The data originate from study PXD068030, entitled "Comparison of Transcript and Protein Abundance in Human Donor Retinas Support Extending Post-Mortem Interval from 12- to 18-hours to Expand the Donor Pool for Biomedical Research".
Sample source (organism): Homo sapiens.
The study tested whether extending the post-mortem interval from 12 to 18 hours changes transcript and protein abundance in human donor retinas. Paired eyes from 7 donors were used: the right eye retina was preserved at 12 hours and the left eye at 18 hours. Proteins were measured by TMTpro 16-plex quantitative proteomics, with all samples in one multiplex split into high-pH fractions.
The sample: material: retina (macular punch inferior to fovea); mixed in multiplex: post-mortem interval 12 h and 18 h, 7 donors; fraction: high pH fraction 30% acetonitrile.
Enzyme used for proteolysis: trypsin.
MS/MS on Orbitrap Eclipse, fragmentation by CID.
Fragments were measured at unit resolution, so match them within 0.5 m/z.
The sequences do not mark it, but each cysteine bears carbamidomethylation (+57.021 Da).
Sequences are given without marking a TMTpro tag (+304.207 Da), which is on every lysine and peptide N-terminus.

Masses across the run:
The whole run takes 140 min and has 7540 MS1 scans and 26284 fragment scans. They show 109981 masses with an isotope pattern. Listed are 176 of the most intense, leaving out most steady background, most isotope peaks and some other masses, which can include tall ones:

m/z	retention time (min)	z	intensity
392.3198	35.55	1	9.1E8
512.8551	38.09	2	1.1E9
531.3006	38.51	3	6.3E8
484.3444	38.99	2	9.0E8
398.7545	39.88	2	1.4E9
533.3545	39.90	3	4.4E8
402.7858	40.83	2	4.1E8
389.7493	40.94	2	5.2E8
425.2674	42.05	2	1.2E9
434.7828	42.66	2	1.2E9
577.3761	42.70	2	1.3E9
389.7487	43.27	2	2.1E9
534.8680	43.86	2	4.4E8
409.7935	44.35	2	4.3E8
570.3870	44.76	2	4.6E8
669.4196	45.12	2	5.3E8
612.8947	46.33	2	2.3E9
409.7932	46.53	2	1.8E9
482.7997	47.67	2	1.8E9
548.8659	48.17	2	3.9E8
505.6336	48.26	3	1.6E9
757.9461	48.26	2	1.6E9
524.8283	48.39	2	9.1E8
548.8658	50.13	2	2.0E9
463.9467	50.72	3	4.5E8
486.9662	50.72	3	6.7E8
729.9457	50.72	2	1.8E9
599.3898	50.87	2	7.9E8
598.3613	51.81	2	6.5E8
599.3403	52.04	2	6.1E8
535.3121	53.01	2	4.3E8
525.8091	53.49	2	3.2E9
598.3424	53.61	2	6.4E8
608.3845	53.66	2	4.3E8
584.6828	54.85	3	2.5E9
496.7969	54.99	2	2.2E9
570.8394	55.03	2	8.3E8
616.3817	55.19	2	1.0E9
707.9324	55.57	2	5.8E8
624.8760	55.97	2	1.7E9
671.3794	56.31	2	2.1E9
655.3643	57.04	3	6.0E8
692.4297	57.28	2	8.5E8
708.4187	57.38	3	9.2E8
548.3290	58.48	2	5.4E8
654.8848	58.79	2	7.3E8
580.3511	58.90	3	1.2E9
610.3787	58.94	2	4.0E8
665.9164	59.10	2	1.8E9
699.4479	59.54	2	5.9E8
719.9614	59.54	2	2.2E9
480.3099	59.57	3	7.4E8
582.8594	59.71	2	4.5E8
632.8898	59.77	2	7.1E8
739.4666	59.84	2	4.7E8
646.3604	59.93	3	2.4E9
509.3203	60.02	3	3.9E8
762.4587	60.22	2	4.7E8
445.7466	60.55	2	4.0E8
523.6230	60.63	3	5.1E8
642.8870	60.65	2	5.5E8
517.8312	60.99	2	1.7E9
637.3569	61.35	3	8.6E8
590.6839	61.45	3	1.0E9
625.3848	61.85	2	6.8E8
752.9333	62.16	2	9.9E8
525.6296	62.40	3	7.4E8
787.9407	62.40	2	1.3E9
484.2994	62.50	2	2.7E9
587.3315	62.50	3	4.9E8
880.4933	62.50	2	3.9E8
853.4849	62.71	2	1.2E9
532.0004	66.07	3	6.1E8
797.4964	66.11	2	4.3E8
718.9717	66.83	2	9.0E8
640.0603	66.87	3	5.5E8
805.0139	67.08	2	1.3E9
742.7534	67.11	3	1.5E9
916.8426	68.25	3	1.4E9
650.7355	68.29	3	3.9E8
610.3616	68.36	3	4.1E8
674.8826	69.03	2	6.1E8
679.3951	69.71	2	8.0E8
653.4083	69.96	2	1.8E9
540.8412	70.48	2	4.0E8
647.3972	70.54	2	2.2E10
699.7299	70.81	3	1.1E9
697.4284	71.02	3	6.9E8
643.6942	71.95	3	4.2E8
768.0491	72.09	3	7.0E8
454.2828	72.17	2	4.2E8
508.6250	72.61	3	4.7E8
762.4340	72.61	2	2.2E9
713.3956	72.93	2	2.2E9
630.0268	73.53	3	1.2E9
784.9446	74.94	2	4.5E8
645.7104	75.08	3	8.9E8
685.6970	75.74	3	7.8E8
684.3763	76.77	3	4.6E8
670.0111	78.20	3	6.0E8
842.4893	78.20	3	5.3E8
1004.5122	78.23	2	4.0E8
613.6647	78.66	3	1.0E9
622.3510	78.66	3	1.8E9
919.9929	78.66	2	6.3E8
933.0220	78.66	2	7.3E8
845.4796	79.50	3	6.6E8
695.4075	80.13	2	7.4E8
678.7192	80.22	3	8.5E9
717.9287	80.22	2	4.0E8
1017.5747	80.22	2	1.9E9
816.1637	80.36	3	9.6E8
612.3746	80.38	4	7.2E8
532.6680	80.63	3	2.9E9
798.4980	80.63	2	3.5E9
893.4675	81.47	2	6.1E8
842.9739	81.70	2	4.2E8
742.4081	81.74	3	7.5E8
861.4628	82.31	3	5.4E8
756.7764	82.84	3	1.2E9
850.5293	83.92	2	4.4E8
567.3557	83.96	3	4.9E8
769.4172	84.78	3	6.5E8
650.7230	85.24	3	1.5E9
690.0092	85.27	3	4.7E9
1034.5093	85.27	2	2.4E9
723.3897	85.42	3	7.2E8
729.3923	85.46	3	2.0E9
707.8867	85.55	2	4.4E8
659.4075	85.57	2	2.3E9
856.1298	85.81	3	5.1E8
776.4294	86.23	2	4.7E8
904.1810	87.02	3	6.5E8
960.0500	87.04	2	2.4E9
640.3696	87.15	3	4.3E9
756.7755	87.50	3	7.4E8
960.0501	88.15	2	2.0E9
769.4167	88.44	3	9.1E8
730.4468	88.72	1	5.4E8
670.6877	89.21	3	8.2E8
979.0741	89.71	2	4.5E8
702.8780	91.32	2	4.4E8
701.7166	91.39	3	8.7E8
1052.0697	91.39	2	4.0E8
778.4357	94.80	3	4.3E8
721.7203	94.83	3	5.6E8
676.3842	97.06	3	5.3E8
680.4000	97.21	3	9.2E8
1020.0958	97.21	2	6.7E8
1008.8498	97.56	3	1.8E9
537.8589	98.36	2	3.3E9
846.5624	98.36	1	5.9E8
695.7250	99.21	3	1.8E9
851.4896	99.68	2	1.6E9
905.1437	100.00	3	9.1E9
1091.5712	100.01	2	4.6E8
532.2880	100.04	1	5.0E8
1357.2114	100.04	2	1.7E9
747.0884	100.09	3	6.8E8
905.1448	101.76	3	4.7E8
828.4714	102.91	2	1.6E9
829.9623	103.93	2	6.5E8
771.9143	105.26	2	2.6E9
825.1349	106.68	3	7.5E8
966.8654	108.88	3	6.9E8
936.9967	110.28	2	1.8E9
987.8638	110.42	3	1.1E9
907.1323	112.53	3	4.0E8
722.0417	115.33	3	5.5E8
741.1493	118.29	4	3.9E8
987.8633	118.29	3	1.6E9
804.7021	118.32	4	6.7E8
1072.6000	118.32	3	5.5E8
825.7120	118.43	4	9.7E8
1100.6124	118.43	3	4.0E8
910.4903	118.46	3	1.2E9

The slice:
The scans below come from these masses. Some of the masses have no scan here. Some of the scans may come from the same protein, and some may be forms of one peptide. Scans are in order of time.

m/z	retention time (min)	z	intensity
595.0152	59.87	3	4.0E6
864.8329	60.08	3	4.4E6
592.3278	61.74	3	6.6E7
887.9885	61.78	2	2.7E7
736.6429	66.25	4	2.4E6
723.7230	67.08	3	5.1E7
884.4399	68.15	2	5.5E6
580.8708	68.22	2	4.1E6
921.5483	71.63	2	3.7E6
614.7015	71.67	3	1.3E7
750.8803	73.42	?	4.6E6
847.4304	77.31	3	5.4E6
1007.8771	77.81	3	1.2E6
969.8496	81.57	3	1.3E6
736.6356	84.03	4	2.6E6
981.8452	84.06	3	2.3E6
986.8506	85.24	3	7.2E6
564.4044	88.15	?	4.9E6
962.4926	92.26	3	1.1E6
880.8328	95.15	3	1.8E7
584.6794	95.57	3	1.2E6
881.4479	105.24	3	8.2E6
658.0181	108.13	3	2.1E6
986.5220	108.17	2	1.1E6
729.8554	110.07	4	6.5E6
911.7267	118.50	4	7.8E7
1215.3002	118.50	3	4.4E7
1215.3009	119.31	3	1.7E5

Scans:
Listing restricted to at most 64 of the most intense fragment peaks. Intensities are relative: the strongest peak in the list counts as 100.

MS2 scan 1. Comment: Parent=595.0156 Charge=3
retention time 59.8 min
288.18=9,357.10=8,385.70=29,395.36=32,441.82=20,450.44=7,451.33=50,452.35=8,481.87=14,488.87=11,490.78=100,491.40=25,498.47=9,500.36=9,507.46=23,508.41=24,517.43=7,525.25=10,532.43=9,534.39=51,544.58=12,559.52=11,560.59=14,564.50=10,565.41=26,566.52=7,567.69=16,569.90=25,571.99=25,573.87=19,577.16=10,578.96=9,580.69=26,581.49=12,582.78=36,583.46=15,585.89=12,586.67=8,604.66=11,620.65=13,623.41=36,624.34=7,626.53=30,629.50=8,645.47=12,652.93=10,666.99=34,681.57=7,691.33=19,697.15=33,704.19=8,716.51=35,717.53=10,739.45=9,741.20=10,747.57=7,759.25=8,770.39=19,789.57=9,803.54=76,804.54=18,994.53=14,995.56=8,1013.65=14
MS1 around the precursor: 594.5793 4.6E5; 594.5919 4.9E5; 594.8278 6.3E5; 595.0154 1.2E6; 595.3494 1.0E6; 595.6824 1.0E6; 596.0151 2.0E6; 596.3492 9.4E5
Peak assignments: y(1) 451.33, y(2) 508.41, y(3) 623.41, y(4) 770.39, y(4)(2+) 385.70, y(6)(2+) 490.78, y(7)(2+) 534.39, y(8)(2+) 569.90, y(9)(2+) 626.53, b(2) 532.43, b(3) 645.47, b(4) 716.51, b(5) 803.54, b(7) 1013.65, b(7)(2+) 507.46, b(10)(2+) 666.99, b(7)-18(2+) 498.47, b(8)-18(2+) 571.99, b(9)-18(2+) 629.50, y(1)+i 452.35, y(3)+i 624.34, b(4)+i 717.53, b(5)+i 804.54
Peptide call: NILASPIM[Oxidation]N[Deamidated]GK, 99%

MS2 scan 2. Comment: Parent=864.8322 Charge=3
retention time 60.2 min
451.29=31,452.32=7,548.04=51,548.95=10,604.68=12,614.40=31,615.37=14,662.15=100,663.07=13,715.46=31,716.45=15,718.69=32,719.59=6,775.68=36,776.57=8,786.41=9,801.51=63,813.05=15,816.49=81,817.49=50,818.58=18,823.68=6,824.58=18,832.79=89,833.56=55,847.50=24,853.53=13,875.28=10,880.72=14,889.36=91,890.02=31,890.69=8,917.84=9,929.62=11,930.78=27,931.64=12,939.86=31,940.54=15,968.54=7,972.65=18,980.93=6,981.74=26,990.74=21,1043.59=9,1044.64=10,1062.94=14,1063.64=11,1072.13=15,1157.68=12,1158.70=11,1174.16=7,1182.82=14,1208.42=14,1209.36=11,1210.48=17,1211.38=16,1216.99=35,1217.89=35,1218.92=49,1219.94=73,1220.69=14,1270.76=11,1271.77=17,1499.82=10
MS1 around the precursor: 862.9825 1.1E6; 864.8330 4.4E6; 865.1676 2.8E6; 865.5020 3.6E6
Peak assignments: y(1) 451.29, y(2) 614.40, y(3) 715.46, y(4) 816.49, y(5) 929.62, y(6) 1043.59, y(7) 1157.68, y(8) 1270.76, b(4)(2+) 548.04, b(5)(2+) 604.68, b(6)(2+) 662.15, b(7)(2+) 718.69, b(8)(2+) 775.68, b(9)(2+) 832.79, b(10)(2+) 889.36, b(11)(2+) 939.86, b(11)-18(2+) 930.78, b(12)-18(2+) 980.93, y(1)+i 452.32, y(2)+i 615.37, y(3)+i 716.45, y(4)+i 817.49, y(7)+i 1158.70
Peptide call: NKQDLDINNITTYK, 99%

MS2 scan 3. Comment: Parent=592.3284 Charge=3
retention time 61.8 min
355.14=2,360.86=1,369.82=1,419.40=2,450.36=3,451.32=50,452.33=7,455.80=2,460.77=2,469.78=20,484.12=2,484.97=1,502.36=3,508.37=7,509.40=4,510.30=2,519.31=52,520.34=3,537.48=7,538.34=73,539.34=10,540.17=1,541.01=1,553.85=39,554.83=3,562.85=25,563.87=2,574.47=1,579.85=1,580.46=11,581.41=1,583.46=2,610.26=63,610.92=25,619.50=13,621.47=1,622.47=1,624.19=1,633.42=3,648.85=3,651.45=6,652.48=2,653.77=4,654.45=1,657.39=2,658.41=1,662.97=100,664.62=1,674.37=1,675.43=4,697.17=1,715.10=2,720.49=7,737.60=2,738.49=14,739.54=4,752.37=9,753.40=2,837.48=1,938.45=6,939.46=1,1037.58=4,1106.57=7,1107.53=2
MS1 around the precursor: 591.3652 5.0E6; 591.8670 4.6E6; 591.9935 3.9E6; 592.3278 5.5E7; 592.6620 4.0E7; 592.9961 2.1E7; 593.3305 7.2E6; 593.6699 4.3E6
Peak assignments: y(1) 451.32, y(2) 538.34, y(3) 651.45, y(4) 738.49, b(4) 752.37, b(5) 938.45, b(5)(2+) 469.78, b(6) 1037.58, b(6)(2+) 519.31, b(7)(2+) 562.85, b(8)(2+) 619.50, b(9)(2+) 662.97, y(3)-18 633.42, y(4)-18 720.49, b(7)-18 1106.57, b(7)-18(2+) 553.85, b(8)-18(2+) 610.26, y(1)+i 452.33, y(2)+i 539.34, y(3)+i 652.48, y(4)+i 739.54, b(4)+i 753.40, b(5)+i 939.46, b(7)-18+i 1107.53
Peptide call: SCAEWVSLSK, 99%

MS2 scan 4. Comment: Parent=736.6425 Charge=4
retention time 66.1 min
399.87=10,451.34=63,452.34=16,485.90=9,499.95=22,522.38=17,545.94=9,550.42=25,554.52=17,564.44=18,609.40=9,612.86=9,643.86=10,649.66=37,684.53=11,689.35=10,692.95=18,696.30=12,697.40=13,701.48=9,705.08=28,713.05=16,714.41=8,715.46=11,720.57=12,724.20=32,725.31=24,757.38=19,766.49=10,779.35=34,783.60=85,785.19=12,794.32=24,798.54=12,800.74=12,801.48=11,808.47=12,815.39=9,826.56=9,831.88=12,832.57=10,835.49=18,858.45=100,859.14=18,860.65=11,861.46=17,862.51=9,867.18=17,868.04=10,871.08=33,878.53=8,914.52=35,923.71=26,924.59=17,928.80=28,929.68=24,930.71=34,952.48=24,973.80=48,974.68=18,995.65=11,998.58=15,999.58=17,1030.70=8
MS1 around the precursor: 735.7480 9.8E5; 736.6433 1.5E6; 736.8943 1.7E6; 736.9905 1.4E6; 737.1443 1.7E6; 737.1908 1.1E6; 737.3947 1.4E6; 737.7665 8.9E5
Peak assignments: y(1) 451.34, y(2) 564.44, y(3) 701.48, y(4) 798.54, y(6) 999.58, y(12)(2+) 860.65, y(14)(2+) 973.80, y(14)(3+) 649.66, b(4) 861.46, b(5) 998.58, b(5)(2+) 499.95, b(7)(2+) 612.86, b(8)(2+) 692.95, b(11)(2+) 867.18, b(12)(2+) 923.71, b(3)-18 714.41, b(3)-17 715.46, b(12)-18(2+) 914.52, y(1)+i 452.34, b(4)+i 862.51
Peptide call: WIQEHPECAYNLVNSPHLK, 99%

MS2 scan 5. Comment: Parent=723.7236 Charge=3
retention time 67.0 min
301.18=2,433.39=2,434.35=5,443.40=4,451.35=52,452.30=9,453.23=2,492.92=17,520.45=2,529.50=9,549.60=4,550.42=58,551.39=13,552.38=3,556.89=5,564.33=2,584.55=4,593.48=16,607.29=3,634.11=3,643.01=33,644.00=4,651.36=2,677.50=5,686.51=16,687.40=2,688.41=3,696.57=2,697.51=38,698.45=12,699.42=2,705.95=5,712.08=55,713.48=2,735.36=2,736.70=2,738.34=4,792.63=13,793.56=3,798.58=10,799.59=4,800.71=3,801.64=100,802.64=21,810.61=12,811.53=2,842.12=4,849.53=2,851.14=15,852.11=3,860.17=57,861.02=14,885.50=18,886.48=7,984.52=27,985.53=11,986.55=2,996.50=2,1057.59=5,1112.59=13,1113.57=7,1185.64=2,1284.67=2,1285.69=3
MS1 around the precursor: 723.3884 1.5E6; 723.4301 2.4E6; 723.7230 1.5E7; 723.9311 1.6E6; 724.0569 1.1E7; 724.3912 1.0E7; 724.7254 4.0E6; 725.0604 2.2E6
Peak assignments: y(1) 451.35, y(2) 550.42, y(3) 697.51, y(4) 798.58, y(7) 1057.59, y(7)(2+) 529.50, y(8) 1185.64, y(8)(2+) 593.48, b(2) 564.33, b(3) 651.36, b(4) 738.34, b(6) 984.52, b(6)(2+) 492.92, b(7) 1112.59, b(7)(2+) 556.89, b(10)(2+) 686.51, b(12)(2+) 810.61, b(13)(2+) 860.17, b(12)-18(2+) 801.64, b(13)-18(2+) 851.14, y(9)(2+) or b(9)(2+) 643.01, b(5) or y(5) 885.50, y(1)+i 452.30, y(2)+i 551.39, y(3)+i 698.45, y(4)+i 799.59, b(6)+i 985.53, b(7)+i 1113.57
Peptide call: QMSSFVQN[Deamidated]GSTFVK, 75%; or other, 25%

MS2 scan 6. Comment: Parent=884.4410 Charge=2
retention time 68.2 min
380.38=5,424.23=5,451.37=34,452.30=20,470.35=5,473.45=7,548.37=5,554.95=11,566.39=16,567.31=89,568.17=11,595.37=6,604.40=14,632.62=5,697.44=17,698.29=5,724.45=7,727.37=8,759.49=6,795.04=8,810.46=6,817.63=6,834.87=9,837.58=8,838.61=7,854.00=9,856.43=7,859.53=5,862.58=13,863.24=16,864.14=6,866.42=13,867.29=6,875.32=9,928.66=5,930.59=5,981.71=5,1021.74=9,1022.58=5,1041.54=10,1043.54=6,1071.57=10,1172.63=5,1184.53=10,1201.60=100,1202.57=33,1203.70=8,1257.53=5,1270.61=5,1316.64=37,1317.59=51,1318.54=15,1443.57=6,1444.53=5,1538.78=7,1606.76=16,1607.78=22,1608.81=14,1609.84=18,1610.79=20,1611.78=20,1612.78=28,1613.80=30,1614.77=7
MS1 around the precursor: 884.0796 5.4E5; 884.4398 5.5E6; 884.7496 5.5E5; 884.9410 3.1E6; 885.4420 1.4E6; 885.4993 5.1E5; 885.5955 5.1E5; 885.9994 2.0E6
Peak assignments: y(1) 451.37, y(2) 566.39, y(3) 697.44, y(6) 1041.54, y(7) 1201.60, y(8) 1316.64, b(1) 452.30, b(2) 567.31, b(3) 727.37, b(6) 1071.57, b(8) 1317.59, y(2)-18 548.37, y(4)-17 866.42, a(1) 424.23, a(6) 1043.54, b(7)-18 or y(7)-17 1184.53, precursor-18(2+) 875.32, b(2)+i 568.17, y(3)+i 698.29, y(4)-17+i 867.29, b(8)+i 1318.54
Peptide call: FN[Deamidated]CGTWMDK, 99%

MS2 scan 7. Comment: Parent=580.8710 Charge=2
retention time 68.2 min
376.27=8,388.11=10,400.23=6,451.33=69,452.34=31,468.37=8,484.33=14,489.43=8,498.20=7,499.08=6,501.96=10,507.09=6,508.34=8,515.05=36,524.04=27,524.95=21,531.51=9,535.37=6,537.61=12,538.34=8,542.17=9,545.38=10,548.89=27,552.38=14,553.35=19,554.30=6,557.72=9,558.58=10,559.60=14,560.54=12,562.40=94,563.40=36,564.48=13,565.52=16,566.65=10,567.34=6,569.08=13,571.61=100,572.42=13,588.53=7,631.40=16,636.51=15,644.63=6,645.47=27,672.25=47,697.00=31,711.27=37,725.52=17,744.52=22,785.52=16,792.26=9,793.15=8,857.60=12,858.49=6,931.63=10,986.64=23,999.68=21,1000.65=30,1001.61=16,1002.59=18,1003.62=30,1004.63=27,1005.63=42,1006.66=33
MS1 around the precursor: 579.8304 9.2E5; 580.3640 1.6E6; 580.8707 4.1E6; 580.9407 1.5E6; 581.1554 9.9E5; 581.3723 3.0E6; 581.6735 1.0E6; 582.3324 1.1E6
Peak assignments: y(6) 672.25, y(7) 785.52, b(1) 376.27, b(2) 489.43, b(4) 631.40, b(5) 744.52, b(6) 857.60, b(7) 986.64, y(3)-17 400.23, precursor-18(2+) 571.61, b(6)+i 858.49
Peptide call: ALAAILER, 99%

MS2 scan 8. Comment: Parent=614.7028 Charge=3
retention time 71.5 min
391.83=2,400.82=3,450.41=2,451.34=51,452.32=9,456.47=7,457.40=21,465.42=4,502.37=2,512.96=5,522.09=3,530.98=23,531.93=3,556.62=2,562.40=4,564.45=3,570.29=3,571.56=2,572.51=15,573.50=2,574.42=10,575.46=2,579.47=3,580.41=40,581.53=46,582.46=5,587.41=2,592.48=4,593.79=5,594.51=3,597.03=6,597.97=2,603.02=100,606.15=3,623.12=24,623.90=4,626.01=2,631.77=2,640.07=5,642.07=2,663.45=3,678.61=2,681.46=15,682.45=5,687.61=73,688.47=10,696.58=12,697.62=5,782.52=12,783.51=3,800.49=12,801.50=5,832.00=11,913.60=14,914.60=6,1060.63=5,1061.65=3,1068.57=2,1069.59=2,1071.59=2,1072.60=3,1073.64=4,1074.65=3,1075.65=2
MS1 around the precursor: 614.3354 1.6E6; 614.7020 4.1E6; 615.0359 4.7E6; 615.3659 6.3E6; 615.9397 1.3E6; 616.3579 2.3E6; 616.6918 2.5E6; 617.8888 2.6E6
Peak assignments: y(1) 451.34, y(2) 580.41, y(3) 681.46, y(4) 782.52, y(5)(2+) 465.42, b(3) 574.42, b(5) 800.49, b(5)(2+) 400.82, b(6) 913.60, b(6)(2+) 457.40, b(7) 1060.63, b(7)(2+) 530.98, b(8)(2+) 581.53, b(10)(2+) 696.58, y(2)-18 562.40, y(3)-18 663.45, b(8)-18(2+) 572.51, b(9)-18(2+) 623.12, b(10)-18(2+) 687.61, y(1)+i 452.32, b(3)+i 575.46, y(3)+i 682.45, y(4)+i 783.51, b(5)+i 801.50, b(6)+i 914.60, b(7)+i 1061.65
Peptide call: VVAPELFTTEK, 99%

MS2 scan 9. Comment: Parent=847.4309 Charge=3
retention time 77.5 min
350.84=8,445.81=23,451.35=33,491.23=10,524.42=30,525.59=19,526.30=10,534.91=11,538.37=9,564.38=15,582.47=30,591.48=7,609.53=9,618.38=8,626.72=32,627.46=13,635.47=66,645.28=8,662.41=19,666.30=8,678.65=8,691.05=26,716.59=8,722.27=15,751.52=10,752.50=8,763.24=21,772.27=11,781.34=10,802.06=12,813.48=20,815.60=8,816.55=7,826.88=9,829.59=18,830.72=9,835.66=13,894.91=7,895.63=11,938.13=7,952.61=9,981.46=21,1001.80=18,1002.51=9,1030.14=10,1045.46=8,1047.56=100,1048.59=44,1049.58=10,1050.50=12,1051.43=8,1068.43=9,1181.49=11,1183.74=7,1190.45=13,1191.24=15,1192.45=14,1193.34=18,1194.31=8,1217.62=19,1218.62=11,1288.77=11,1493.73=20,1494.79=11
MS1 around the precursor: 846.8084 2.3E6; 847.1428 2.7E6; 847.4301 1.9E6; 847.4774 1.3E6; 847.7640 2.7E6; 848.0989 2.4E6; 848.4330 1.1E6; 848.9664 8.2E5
Peak assignments: y(6) 666.30, y(7) 813.48, y(9) 1047.56, y(9)(2+) 524.42, y(11) 1217.62, y(11)(2+) 609.53, y(12) 1288.77, y(12)(2+) 645.28, b(3) 722.27, b(6) 1068.43, b(6)(2+) 534.91, b(7) 1181.49, b(7)(2+) 591.48, b(8)(2+) 626.72, b(10)(2+) 691.05, b(11) 1493.73, b(14)(2+) 938.13, b(19)(2+) 1183.74, b(6)-18 1050.50, b(5) or b(15)(2+) 981.46, y(9)+i 1048.59, y(11)+i 1218.62, b(11)+i 1494.79
Peptide call: EQCCVSLAAGLPHFSSGIFR, 99%

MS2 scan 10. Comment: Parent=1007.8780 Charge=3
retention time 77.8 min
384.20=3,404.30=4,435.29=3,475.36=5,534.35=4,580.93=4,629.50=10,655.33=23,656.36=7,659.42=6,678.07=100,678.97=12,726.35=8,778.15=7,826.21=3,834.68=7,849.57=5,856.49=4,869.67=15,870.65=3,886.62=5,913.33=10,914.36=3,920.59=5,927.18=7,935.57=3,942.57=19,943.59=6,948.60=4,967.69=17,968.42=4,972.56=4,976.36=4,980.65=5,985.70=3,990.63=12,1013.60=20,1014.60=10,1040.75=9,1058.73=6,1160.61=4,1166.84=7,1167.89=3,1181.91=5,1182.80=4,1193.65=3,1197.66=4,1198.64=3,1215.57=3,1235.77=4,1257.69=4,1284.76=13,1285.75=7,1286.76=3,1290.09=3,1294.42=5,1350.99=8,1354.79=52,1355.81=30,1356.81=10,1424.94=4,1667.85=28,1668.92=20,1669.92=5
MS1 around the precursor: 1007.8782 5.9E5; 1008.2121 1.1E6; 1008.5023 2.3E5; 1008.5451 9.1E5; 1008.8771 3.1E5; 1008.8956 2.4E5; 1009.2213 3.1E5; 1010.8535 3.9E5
Peak assignments: y(3) 435.29, y(4) 534.35, y(8) 935.57, y(11) 1160.61, y(11)(2+) 580.93, y(12) 1257.69, y(12)(2+) 629.50, y(13) 1354.79, y(13)(2+) 678.07, y(17)(2+) 869.67, y(18)(2+) 913.33, y(21)(2+) 1040.75, b(1) 404.30, b(2) 475.36, b(4) 659.42, b(6) 942.57, b(7) 1013.60, b(9) 1197.66, b(10) 1284.76, b(14) 1667.85, b(14)(2+) 834.68, b(24)(2+) 1294.42, b(25)(2+) 1350.99, b(23)-18(2+) 1235.77, b(6)+i 943.59, b(7)+i 1014.60, b(9)+i 1198.64, b(10)+i 1285.75, y(13)+i 1355.81, b(14)+i 1668.92
Peptide call: VAPSPWAPSSPTGQPPPGAQSSVVIFR, 99%

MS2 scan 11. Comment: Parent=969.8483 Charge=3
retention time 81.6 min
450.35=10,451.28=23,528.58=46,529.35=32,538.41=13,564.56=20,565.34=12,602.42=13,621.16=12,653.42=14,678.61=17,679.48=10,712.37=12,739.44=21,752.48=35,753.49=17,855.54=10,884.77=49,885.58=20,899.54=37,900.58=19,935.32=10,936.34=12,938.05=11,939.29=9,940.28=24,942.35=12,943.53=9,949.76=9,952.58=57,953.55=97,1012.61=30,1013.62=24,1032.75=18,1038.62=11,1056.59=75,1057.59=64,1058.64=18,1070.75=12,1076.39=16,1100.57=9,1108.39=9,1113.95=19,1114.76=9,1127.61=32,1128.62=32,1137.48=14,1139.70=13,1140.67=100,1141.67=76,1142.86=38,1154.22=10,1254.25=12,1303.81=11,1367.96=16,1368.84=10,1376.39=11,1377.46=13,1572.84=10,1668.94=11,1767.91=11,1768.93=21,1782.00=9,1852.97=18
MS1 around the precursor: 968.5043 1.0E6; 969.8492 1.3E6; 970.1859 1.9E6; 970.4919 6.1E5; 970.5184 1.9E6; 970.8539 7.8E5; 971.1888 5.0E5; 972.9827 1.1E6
Peak assignments: y(5) 602.42, y(6) 739.44, y(9) 1056.59, y(10) 1127.61, y(10)(2+) 564.56, y(11)(2+) 621.16, y(12)(2+) 678.61, y(16) 1767.91, y(16)(2+) 884.77, b(3) 653.42, b(4) 752.48, b(5) 899.54, b(6) 1012.61, b(7) 1140.67, y(9)-18 1038.62, b(4)+i 753.49, b(5)+i 900.58, b(6)+i 1013.62, b(7)+i 1141.67
Peptide call: YANVFLQPVTDDIAPGYHSIVQR, 99%

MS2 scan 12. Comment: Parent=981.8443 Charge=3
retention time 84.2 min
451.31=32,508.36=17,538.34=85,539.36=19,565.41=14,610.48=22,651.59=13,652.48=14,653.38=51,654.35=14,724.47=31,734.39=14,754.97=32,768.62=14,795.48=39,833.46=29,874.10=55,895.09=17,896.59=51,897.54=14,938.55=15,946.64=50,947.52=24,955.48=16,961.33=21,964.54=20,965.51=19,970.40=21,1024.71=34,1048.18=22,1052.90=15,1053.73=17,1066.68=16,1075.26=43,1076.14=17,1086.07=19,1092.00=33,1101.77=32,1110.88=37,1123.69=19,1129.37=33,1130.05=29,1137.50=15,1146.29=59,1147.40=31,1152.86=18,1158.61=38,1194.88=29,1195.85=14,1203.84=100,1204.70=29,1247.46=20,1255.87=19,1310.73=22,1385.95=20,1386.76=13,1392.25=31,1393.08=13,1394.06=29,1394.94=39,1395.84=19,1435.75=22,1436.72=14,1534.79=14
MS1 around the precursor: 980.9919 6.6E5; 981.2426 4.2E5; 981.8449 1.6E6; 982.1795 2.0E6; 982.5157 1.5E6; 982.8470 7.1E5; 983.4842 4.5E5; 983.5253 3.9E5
Peak assignments: y(1) 451.31, y(2) 538.34, y(3) 653.38, y(4) 724.47, y(5) 795.48, y(6) 896.59, y(9) 1310.73, y(11)(2+) 754.97, y(19)(2+) 1255.87, b(3) 734.39, b(4) 833.46, b(5) 946.64, b(7)(2+) 610.48, b(9) 1435.75, b(10) 1534.79, b(14)(2+) 1024.71, b(15)(2+) 1075.26, b(16)(2+) 1110.88, b(17)(2+) 1146.29, b(18)(2+) 1203.84, b(16)-18(2+) 1101.77, y(2)+i 539.36, y(3)+i 654.35, y(6)+i 897.54, b(5)+i 947.52, b(9)+i 1436.72
Peptide call: EWNVICITDVVYNHTAAN[Deamidated]SK, 98%

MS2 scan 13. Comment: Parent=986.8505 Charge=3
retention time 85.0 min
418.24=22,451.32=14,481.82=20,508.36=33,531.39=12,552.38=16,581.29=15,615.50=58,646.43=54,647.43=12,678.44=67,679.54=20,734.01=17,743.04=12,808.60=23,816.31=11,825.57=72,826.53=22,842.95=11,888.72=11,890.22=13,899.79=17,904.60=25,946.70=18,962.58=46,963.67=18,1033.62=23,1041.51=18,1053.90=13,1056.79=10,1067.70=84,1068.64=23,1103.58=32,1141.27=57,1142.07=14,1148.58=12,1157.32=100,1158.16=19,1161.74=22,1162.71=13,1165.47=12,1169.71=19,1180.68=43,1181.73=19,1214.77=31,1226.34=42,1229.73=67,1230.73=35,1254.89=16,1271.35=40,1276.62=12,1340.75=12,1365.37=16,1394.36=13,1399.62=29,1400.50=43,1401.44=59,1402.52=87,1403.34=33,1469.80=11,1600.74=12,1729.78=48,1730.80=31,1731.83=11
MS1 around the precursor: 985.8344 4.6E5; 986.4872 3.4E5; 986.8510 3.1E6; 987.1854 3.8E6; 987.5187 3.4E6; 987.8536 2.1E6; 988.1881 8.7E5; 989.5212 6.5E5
Peak assignments: y(1) 451.32, y(2) 508.36, y(4) 678.44, y(5) 825.57, y(6) 962.58, y(6)(2+) 481.82, y(7) 1033.62, y(9) 1229.73, y(9)(2+) 615.50, y(13)(2+) 890.22, y(14)(2+) 946.70, y(16)(2+) 1056.79, y(17)(3+) 734.01, y(19)(2+) 1157.32, y(20)(2+) 1214.77, y(21)(2+) 1271.35, b(1) 418.24, b(2) 531.39, b(3) 646.43, b(7) 904.60, b(9) 1180.68, b(10) 1340.75, b(11) 1469.80, b(12) 1600.74, b(13) 1729.78, b(17)(2+) 1067.70, b(18)(2+) 1141.27, b(19)(2+) 1169.71, b(20)(2+) 1226.34, b(21)(2+) 1254.89, y(5)-17 808.60, b(3)+i 647.43, y(4)+i 679.54, y(5)+i 826.53, b(9)+i 1181.73, y(9)+i 1230.73, b(13)+i 1730.80
Peptide call: IIDGGSGYLCEMEPVAHFGLGK, 99%

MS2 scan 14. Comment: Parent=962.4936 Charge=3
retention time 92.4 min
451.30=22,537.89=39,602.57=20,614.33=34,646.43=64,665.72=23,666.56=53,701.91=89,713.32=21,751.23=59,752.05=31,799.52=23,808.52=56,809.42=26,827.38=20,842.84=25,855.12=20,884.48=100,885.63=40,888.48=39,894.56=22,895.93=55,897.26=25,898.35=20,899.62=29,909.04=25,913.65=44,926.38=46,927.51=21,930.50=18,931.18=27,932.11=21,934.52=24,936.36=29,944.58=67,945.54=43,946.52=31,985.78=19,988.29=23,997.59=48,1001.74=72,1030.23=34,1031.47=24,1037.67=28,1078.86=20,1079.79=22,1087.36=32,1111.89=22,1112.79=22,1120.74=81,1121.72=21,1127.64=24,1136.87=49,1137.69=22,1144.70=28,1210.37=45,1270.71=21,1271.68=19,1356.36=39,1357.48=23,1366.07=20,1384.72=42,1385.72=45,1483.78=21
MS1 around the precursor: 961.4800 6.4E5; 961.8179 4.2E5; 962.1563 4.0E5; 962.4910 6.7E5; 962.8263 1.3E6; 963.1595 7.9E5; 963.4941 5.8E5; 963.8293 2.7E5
Peak assignments: y(4) 614.33, y(5) 713.32, y(6) 827.38, y(7) 884.48, y(8) 997.59, y(10) 1270.71, y(11) 1384.72, y(12) 1483.78, y(18)(2+) 1120.74, b(3) 646.43, b(6)(2+) 537.89, b(7)(2+) 602.57, b(8)(2+) 666.56, b(9)(2+) 701.91, b(11)(2+) 808.52, b(12)(2+) 888.48, b(14)(2+) 1001.74, b(15)(2+) 1030.23, b(16)(2+) 1087.36, b(17)(2+) 1136.87, b(18)(2+) 1210.37, b(20)(2+) 1356.36, b(9)-17 1385.72, b(11)-18(2+) 799.52, b(17)-18(2+) 1127.64, y(7)+i 885.63, y(10)+i 1271.68
Peptide call: LIN[Deamidated]YHQEQAVNCLLGNVFYER, 95%

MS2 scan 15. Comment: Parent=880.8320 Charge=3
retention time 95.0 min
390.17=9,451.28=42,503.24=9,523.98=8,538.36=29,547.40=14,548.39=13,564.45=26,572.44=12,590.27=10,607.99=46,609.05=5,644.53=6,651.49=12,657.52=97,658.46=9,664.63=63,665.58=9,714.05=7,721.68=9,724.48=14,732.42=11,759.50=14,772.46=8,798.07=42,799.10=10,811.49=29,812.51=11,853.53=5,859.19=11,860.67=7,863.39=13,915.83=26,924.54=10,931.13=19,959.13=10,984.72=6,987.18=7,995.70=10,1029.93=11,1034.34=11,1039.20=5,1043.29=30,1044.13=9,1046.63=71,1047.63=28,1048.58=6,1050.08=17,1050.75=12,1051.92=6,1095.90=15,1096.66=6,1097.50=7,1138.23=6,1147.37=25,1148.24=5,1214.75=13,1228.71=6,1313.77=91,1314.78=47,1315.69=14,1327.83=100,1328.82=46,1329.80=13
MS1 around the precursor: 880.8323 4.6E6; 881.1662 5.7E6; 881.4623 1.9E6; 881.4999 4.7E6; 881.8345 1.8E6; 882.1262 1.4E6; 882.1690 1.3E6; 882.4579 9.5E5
Peak assignments: y(1) 451.28, y(2) 564.45, y(3) 724.48, y(4) 811.49, y(5) 924.54, y(8) 1313.77, y(8)(2+) 657.52, y(9)(2+) 714.05, y(11)(2+) 798.07, b(3) 644.53, b(4) 759.50, b(5) 860.67, b(7) 1046.63, b(7)(2+) 523.98, b(9) 1214.75, b(9)(2+) 607.99, b(10) 1327.83, b(10)(2+) 664.63, b(13)(2+) 859.19, b(14)(2+) 915.83, b(15)(2+) 959.13, b(16)(2+) 1039.20, b(17)(2+) 1095.90, y(2)-17 547.40, y(12)-18(2+) 853.53, y(4)+i 812.51, b(7)+i 1047.63, y(8)+i 1314.78, b(10)+i 1328.82
Peptide call: ILIDTGEPAIPEYISCLK, 99%

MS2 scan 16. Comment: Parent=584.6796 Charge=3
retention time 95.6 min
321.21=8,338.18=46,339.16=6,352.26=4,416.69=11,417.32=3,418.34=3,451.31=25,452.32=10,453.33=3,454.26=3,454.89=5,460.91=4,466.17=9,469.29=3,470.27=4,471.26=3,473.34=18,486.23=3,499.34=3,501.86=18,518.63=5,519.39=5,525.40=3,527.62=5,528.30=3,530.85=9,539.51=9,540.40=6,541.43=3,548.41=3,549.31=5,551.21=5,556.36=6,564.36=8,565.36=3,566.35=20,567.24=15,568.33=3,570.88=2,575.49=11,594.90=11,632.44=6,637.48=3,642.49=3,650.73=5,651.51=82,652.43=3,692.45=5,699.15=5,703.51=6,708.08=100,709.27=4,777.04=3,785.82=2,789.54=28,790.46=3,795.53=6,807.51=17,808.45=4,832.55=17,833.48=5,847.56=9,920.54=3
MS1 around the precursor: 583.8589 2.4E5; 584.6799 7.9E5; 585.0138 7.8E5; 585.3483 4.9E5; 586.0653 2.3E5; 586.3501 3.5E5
Peak assignments: y(2) 338.18, y(3) 451.31, y(4) 564.36, y(5) 692.45, y(6) 807.51, y(7) 920.54, y(7)(2+) 460.91, y(8)(2+) 525.40, b(3) 632.44, b(4) 703.51, b(5) 832.55, b(6)(2+) 473.34, b(7)(2+) 530.85, b(8)(2+) 594.90, b(9)(2+) 651.51, b(10)(2+) 708.08, b(11)(2+) 789.54, y(2)-17 321.21, y(3)+i 452.32, y(4)+i 565.36, y(6)+i 808.45, b(5)+i 833.48
Peptide call: LTLAELN[Deamidated]QILYR, 98%

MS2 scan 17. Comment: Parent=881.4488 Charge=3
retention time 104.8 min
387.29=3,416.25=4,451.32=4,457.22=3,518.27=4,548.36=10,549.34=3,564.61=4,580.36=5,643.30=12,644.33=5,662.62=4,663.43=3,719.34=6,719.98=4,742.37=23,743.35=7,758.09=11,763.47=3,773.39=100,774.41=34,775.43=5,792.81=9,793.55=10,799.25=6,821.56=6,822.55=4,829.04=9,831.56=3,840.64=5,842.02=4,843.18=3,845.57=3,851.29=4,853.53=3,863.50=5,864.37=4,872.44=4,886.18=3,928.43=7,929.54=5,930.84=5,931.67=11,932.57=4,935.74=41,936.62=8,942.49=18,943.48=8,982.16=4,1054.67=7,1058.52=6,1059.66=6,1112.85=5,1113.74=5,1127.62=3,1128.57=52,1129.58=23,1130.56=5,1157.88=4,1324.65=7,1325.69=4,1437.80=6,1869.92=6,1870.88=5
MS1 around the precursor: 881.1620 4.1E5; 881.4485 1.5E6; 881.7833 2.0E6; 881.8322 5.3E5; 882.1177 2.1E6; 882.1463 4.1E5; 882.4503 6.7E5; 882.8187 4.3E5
Peak assignments: y(4) 416.25, y(7) 773.39, y(7)(2+) 387.29, y(8) 872.44, y(10) 1058.52, y(14)(2+) 758.09, b(5) 942.49, b(6) 1128.57, b(8) 1324.65, b(9) 1437.80, b(10)(2+) 792.81, b(11)(2+) 821.56, b(12)(2+) 886.18, b(13) 1869.92, b(13)(2+) 935.74, y(15)-18(2+) 842.02, y(7)+i 774.41, b(5)+i 943.48, b(6)+i 1129.58, b(8)+i 1325.69, b(13)+i 1870.88
Peptide call: EFFDVWPVLM[Oxidation]GEVPPYSGPR, 90%

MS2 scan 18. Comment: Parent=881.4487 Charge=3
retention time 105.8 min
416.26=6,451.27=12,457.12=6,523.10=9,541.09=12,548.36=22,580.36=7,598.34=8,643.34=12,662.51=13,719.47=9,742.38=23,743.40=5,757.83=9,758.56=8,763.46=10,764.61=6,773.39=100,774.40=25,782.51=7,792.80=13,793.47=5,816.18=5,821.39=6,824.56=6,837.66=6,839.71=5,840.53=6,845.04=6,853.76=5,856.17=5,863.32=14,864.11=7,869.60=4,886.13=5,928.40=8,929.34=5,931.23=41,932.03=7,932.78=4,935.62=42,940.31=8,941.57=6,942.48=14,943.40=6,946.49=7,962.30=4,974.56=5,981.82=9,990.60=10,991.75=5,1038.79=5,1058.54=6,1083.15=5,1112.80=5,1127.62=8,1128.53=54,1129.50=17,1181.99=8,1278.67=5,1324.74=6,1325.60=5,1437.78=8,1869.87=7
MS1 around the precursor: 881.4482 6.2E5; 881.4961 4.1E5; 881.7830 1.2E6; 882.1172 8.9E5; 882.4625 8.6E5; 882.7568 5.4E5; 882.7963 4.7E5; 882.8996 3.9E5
Same precursor as scan 17. The peaks in common include scan 17's b(11)(2+), b(12)(2+), b(13), b(13)(2+), y(4), y(7), y(10) and y(14)(2+).
Peak assignments: y(4) 416.26, y(7) 773.39, y(10) 1058.54, y(14)(2+) 757.83, b(5) 942.48, b(6) 1128.53, b(8) 1324.74, b(9) 1437.78, b(9)(2+) 719.47, b(10)(2+) 792.80, b(11)(2+) 821.39, b(12)(2+) 886.13, b(13) 1869.87, b(13)(2+) 935.62, y(7)+i 774.40, b(5)+i 943.40, b(6)+i 1129.50, b(8)+i 1325.60
Peptide call: EFFDVWPVLM[Oxidation]GEVPPYSGPR, 90%

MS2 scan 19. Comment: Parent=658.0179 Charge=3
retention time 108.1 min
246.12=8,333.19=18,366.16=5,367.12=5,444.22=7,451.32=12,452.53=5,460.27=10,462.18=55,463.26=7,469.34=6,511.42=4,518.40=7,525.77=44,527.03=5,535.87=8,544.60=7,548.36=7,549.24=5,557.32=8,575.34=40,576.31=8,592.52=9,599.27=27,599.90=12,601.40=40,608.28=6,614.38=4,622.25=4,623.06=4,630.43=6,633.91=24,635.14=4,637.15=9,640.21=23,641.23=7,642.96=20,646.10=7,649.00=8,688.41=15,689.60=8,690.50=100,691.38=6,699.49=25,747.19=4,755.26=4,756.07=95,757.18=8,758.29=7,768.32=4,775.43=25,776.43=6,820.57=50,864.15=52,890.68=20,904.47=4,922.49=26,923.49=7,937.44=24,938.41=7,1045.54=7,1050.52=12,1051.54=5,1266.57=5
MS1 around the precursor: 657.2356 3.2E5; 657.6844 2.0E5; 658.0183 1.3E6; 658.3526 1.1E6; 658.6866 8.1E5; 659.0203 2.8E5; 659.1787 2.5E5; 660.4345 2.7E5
Peak assignments: y(2) 246.12, y(3) 333.19, y(4) 462.18, y(5) 575.34, y(6) 688.41, y(7) 775.43, y(8) 922.49, y(9)(2+) 518.40, b(6) 937.44, b(7) 1050.52, b(7)(2+) 525.77, b(8)(2+) 599.27, b(9)(2+) 642.96, b(10)(2+) 699.49, b(11)(2+) 756.07, b(12)(2+) 820.57, b(13)(2+) 864.15, y(4)-18 444.22, y(5)-18 557.32, y(8)-18 904.47, b(9)-18(2+) 633.91, b(10)-18(2+) 690.50, b(14)-18(2+) 890.68, y(4)+i 463.26, y(5)+i 576.31, y(6)+i 689.60, y(7)+i 776.43, y(8)+i 923.49, b(6)+i 938.41, b(7)+i 1051.54
Peptide call: LMDGSEIFSLLESAR, 99%

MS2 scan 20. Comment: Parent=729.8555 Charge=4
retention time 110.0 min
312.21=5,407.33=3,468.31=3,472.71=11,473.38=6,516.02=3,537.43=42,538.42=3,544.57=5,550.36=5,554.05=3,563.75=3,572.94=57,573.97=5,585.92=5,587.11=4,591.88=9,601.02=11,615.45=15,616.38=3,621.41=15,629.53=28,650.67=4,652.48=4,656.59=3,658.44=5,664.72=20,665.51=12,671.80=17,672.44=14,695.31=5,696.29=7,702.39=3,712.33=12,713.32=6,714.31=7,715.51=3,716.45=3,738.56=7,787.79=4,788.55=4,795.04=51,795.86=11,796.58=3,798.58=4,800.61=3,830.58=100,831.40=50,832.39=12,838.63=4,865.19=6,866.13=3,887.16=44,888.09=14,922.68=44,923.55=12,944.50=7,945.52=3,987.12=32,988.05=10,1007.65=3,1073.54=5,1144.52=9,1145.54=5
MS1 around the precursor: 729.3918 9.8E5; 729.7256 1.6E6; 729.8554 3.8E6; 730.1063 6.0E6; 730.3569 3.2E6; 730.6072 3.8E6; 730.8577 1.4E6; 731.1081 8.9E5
Peak assignments: y(2) 312.21, y(10)(2+) 621.41, y(11)(2+) 671.80, y(13)(2+) 795.04, y(14)(2+) 830.58, y(15)(2+) 887.16, y(15)(3+) 591.88, y(16)(2+) 922.68, y(17)(2+) 987.12, b(1) 468.31, b(3) 716.45, b(5) 944.50, b(5)(2+) 472.71, b(6) 1073.54, b(6)(2+) 537.43, b(7) 1144.52, b(7)(2+) 572.94, b(8)(2+) 629.53, b(12)(2+) 838.63, y(12)-18(2+) 712.33, b(2) or y(16)(3+) 615.45, b(5)+i 945.52, b(7)+i 1145.54
Peptide call: YFTDLEALAM[Oxidation]VTAAFCHDIDHR, 99%

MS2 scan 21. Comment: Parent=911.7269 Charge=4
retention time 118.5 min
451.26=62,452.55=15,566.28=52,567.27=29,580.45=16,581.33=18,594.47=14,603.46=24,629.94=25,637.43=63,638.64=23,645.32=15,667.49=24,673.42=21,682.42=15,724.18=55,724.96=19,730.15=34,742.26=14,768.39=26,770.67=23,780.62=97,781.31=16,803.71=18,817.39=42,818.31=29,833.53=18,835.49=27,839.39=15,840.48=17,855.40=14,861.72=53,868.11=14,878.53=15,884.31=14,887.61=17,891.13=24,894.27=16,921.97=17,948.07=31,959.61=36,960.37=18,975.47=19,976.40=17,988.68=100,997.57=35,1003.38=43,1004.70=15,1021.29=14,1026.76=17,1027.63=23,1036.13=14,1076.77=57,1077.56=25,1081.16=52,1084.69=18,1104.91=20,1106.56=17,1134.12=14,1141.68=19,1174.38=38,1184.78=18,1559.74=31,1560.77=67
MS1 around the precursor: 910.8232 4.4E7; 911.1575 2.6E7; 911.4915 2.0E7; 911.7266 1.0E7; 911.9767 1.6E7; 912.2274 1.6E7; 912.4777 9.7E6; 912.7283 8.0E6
Peak assignments: y(1) 451.26, y(2) 566.28, y(3) 637.43, y(4) 768.39, y(16)(2+) 1084.69, y(18)(2+) 1184.78, b(5) 833.53, b(7) 975.47, b(14)(2+) 868.11, b(16)(2+) 988.68, b(18)(2+) 1081.16, b(19)(2+) 1174.38
Peptide call: STNLLAAETASLEEQLQGWGEVMLMADK, 90%

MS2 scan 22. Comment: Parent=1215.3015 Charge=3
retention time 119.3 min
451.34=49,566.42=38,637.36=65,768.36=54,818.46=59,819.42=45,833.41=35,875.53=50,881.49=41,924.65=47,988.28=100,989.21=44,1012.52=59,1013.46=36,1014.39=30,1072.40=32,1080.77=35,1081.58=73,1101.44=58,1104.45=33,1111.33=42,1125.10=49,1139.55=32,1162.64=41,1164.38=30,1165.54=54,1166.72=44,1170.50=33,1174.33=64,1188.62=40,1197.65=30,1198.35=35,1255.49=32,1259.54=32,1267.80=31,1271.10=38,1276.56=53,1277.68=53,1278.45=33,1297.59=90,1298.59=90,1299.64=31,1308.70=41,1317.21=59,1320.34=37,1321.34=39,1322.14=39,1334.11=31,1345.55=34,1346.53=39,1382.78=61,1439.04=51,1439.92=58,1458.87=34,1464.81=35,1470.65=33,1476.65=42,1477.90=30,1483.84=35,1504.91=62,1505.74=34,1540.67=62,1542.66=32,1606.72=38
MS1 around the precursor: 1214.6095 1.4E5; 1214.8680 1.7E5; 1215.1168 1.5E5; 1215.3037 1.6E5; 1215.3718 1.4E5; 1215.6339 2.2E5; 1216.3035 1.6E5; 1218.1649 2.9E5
Same neutral mass as scan 21, at another charge. Recurring here: scan 21's b(5), b(19)(2+), y(1), y(2), y(3) and y(4).
Peak assignments: y(1) 451.34, y(2) 566.42, y(3) 637.36, y(4) 768.36, y(5) 881.49, y(6) 1012.52, y(9) 1297.59, y(10) 1483.84, y(11) 1540.67, y(20)(2+) 1271.10, b(5) 833.41, b(10) 1276.56, b(19)(2+) 1174.33, y(6)+i 1013.46, b(10)+i 1277.68, y(9)+i 1298.59
Peptide call: STNLLAAETASLEEQLQGWGEVMLMADK, 99%

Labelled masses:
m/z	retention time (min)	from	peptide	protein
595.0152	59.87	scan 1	NILASPIM[Oxidation]N[Deamidated]GK	PDE6A
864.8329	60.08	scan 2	NKQDLDINNITTYK	CALB1
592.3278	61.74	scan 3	SCAEWVSLSK	ATP5PD
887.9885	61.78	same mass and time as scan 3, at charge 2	SCAEWVSLSK	ATP5PD
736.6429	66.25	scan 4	WIQEHPECAYNLVNSPHLK	AGL
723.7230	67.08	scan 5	QMSSFVQN[Deamidated]GSTFVK (uncertain)	AGL, if the peptide is right
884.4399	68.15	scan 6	FN[Deamidated]CGTWMDK	AGL
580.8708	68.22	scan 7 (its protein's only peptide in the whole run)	ALAAILER	TMEM53 (rests on one peptide)
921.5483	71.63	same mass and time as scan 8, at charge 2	VVAPELFTTEK	AGL
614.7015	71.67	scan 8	VVAPELFTTEK	AGL
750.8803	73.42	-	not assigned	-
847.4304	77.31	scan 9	EQCCVSLAAGLPHFSSGIFR	AGL
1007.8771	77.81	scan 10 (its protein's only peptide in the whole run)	VAPSPWAPSSPTGQPPPGAQSSVVIFR	PSD (rests on one peptide)
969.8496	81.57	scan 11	YANVFLQPVTDDIAPGYHSIVQR	BRD8
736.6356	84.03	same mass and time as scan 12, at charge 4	EWNVICITDVVYNHTAAN[Deamidated]SK	AGL
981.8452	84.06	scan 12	EWNVICITDVVYNHTAAN[Deamidated]SK	AGL
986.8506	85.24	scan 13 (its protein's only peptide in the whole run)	IIDGGSGYLCEMEPVAHFGLGK	CRTAC1 (rests on one peptide)
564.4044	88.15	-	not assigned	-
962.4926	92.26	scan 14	LIN[Deamidated]YHQEQAVNCLLGNVFYER	AGL
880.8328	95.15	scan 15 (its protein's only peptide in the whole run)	ILIDTGEPAIPEYISCLK	LACTB2 (rests on one peptide)
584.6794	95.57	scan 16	LTLAELN[Deamidated]QILYR	AGL
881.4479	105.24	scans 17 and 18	EFFDVWPVLM[Oxidation]GEVPPYSGPR	PDE6A
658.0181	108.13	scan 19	LMDGSEIFSLLESAR	EPB41L3
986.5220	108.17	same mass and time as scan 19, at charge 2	LMDGSEIFSLLESAR	EPB41L3
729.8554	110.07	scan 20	YFTDLEALAM[Oxidation]VTAAFCHDIDHR	PDE6A
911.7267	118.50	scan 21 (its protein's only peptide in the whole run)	STNLLAAETASLEEQLQGWGEVMLMADK	ARL6IP1 (rests on one peptide)
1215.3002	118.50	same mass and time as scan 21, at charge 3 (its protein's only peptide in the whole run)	STNLLAAETASLEEQLQGWGEVMLMADK	ARL6IP1 (rests on one peptide)
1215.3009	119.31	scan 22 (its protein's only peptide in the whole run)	STNLLAAETASLEEQLQGWGEVMLMADK	ARL6IP1 (rests on one peptide)

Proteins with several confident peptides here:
- Scans 1, 17, 18 and 20: 3 peptides of Rod cGMP-specific 3',5'-cyclic phosphodiesterase subunit alpha (PDE6A, P16499). These scans cover residues 176-186, 287-306 and 583-604 of its 860 residues.
- Scans 4, 6, 8, 9, 12, 14 and 16: 7 peptides of Glycogen debranching enzyme (AGL, P35573). These scans cover residues 207-245, 388-408, 899-910, 1078-1097, 1254-1262 and 1386-1396 of its 1532 residues. Scan 5 may belong here too.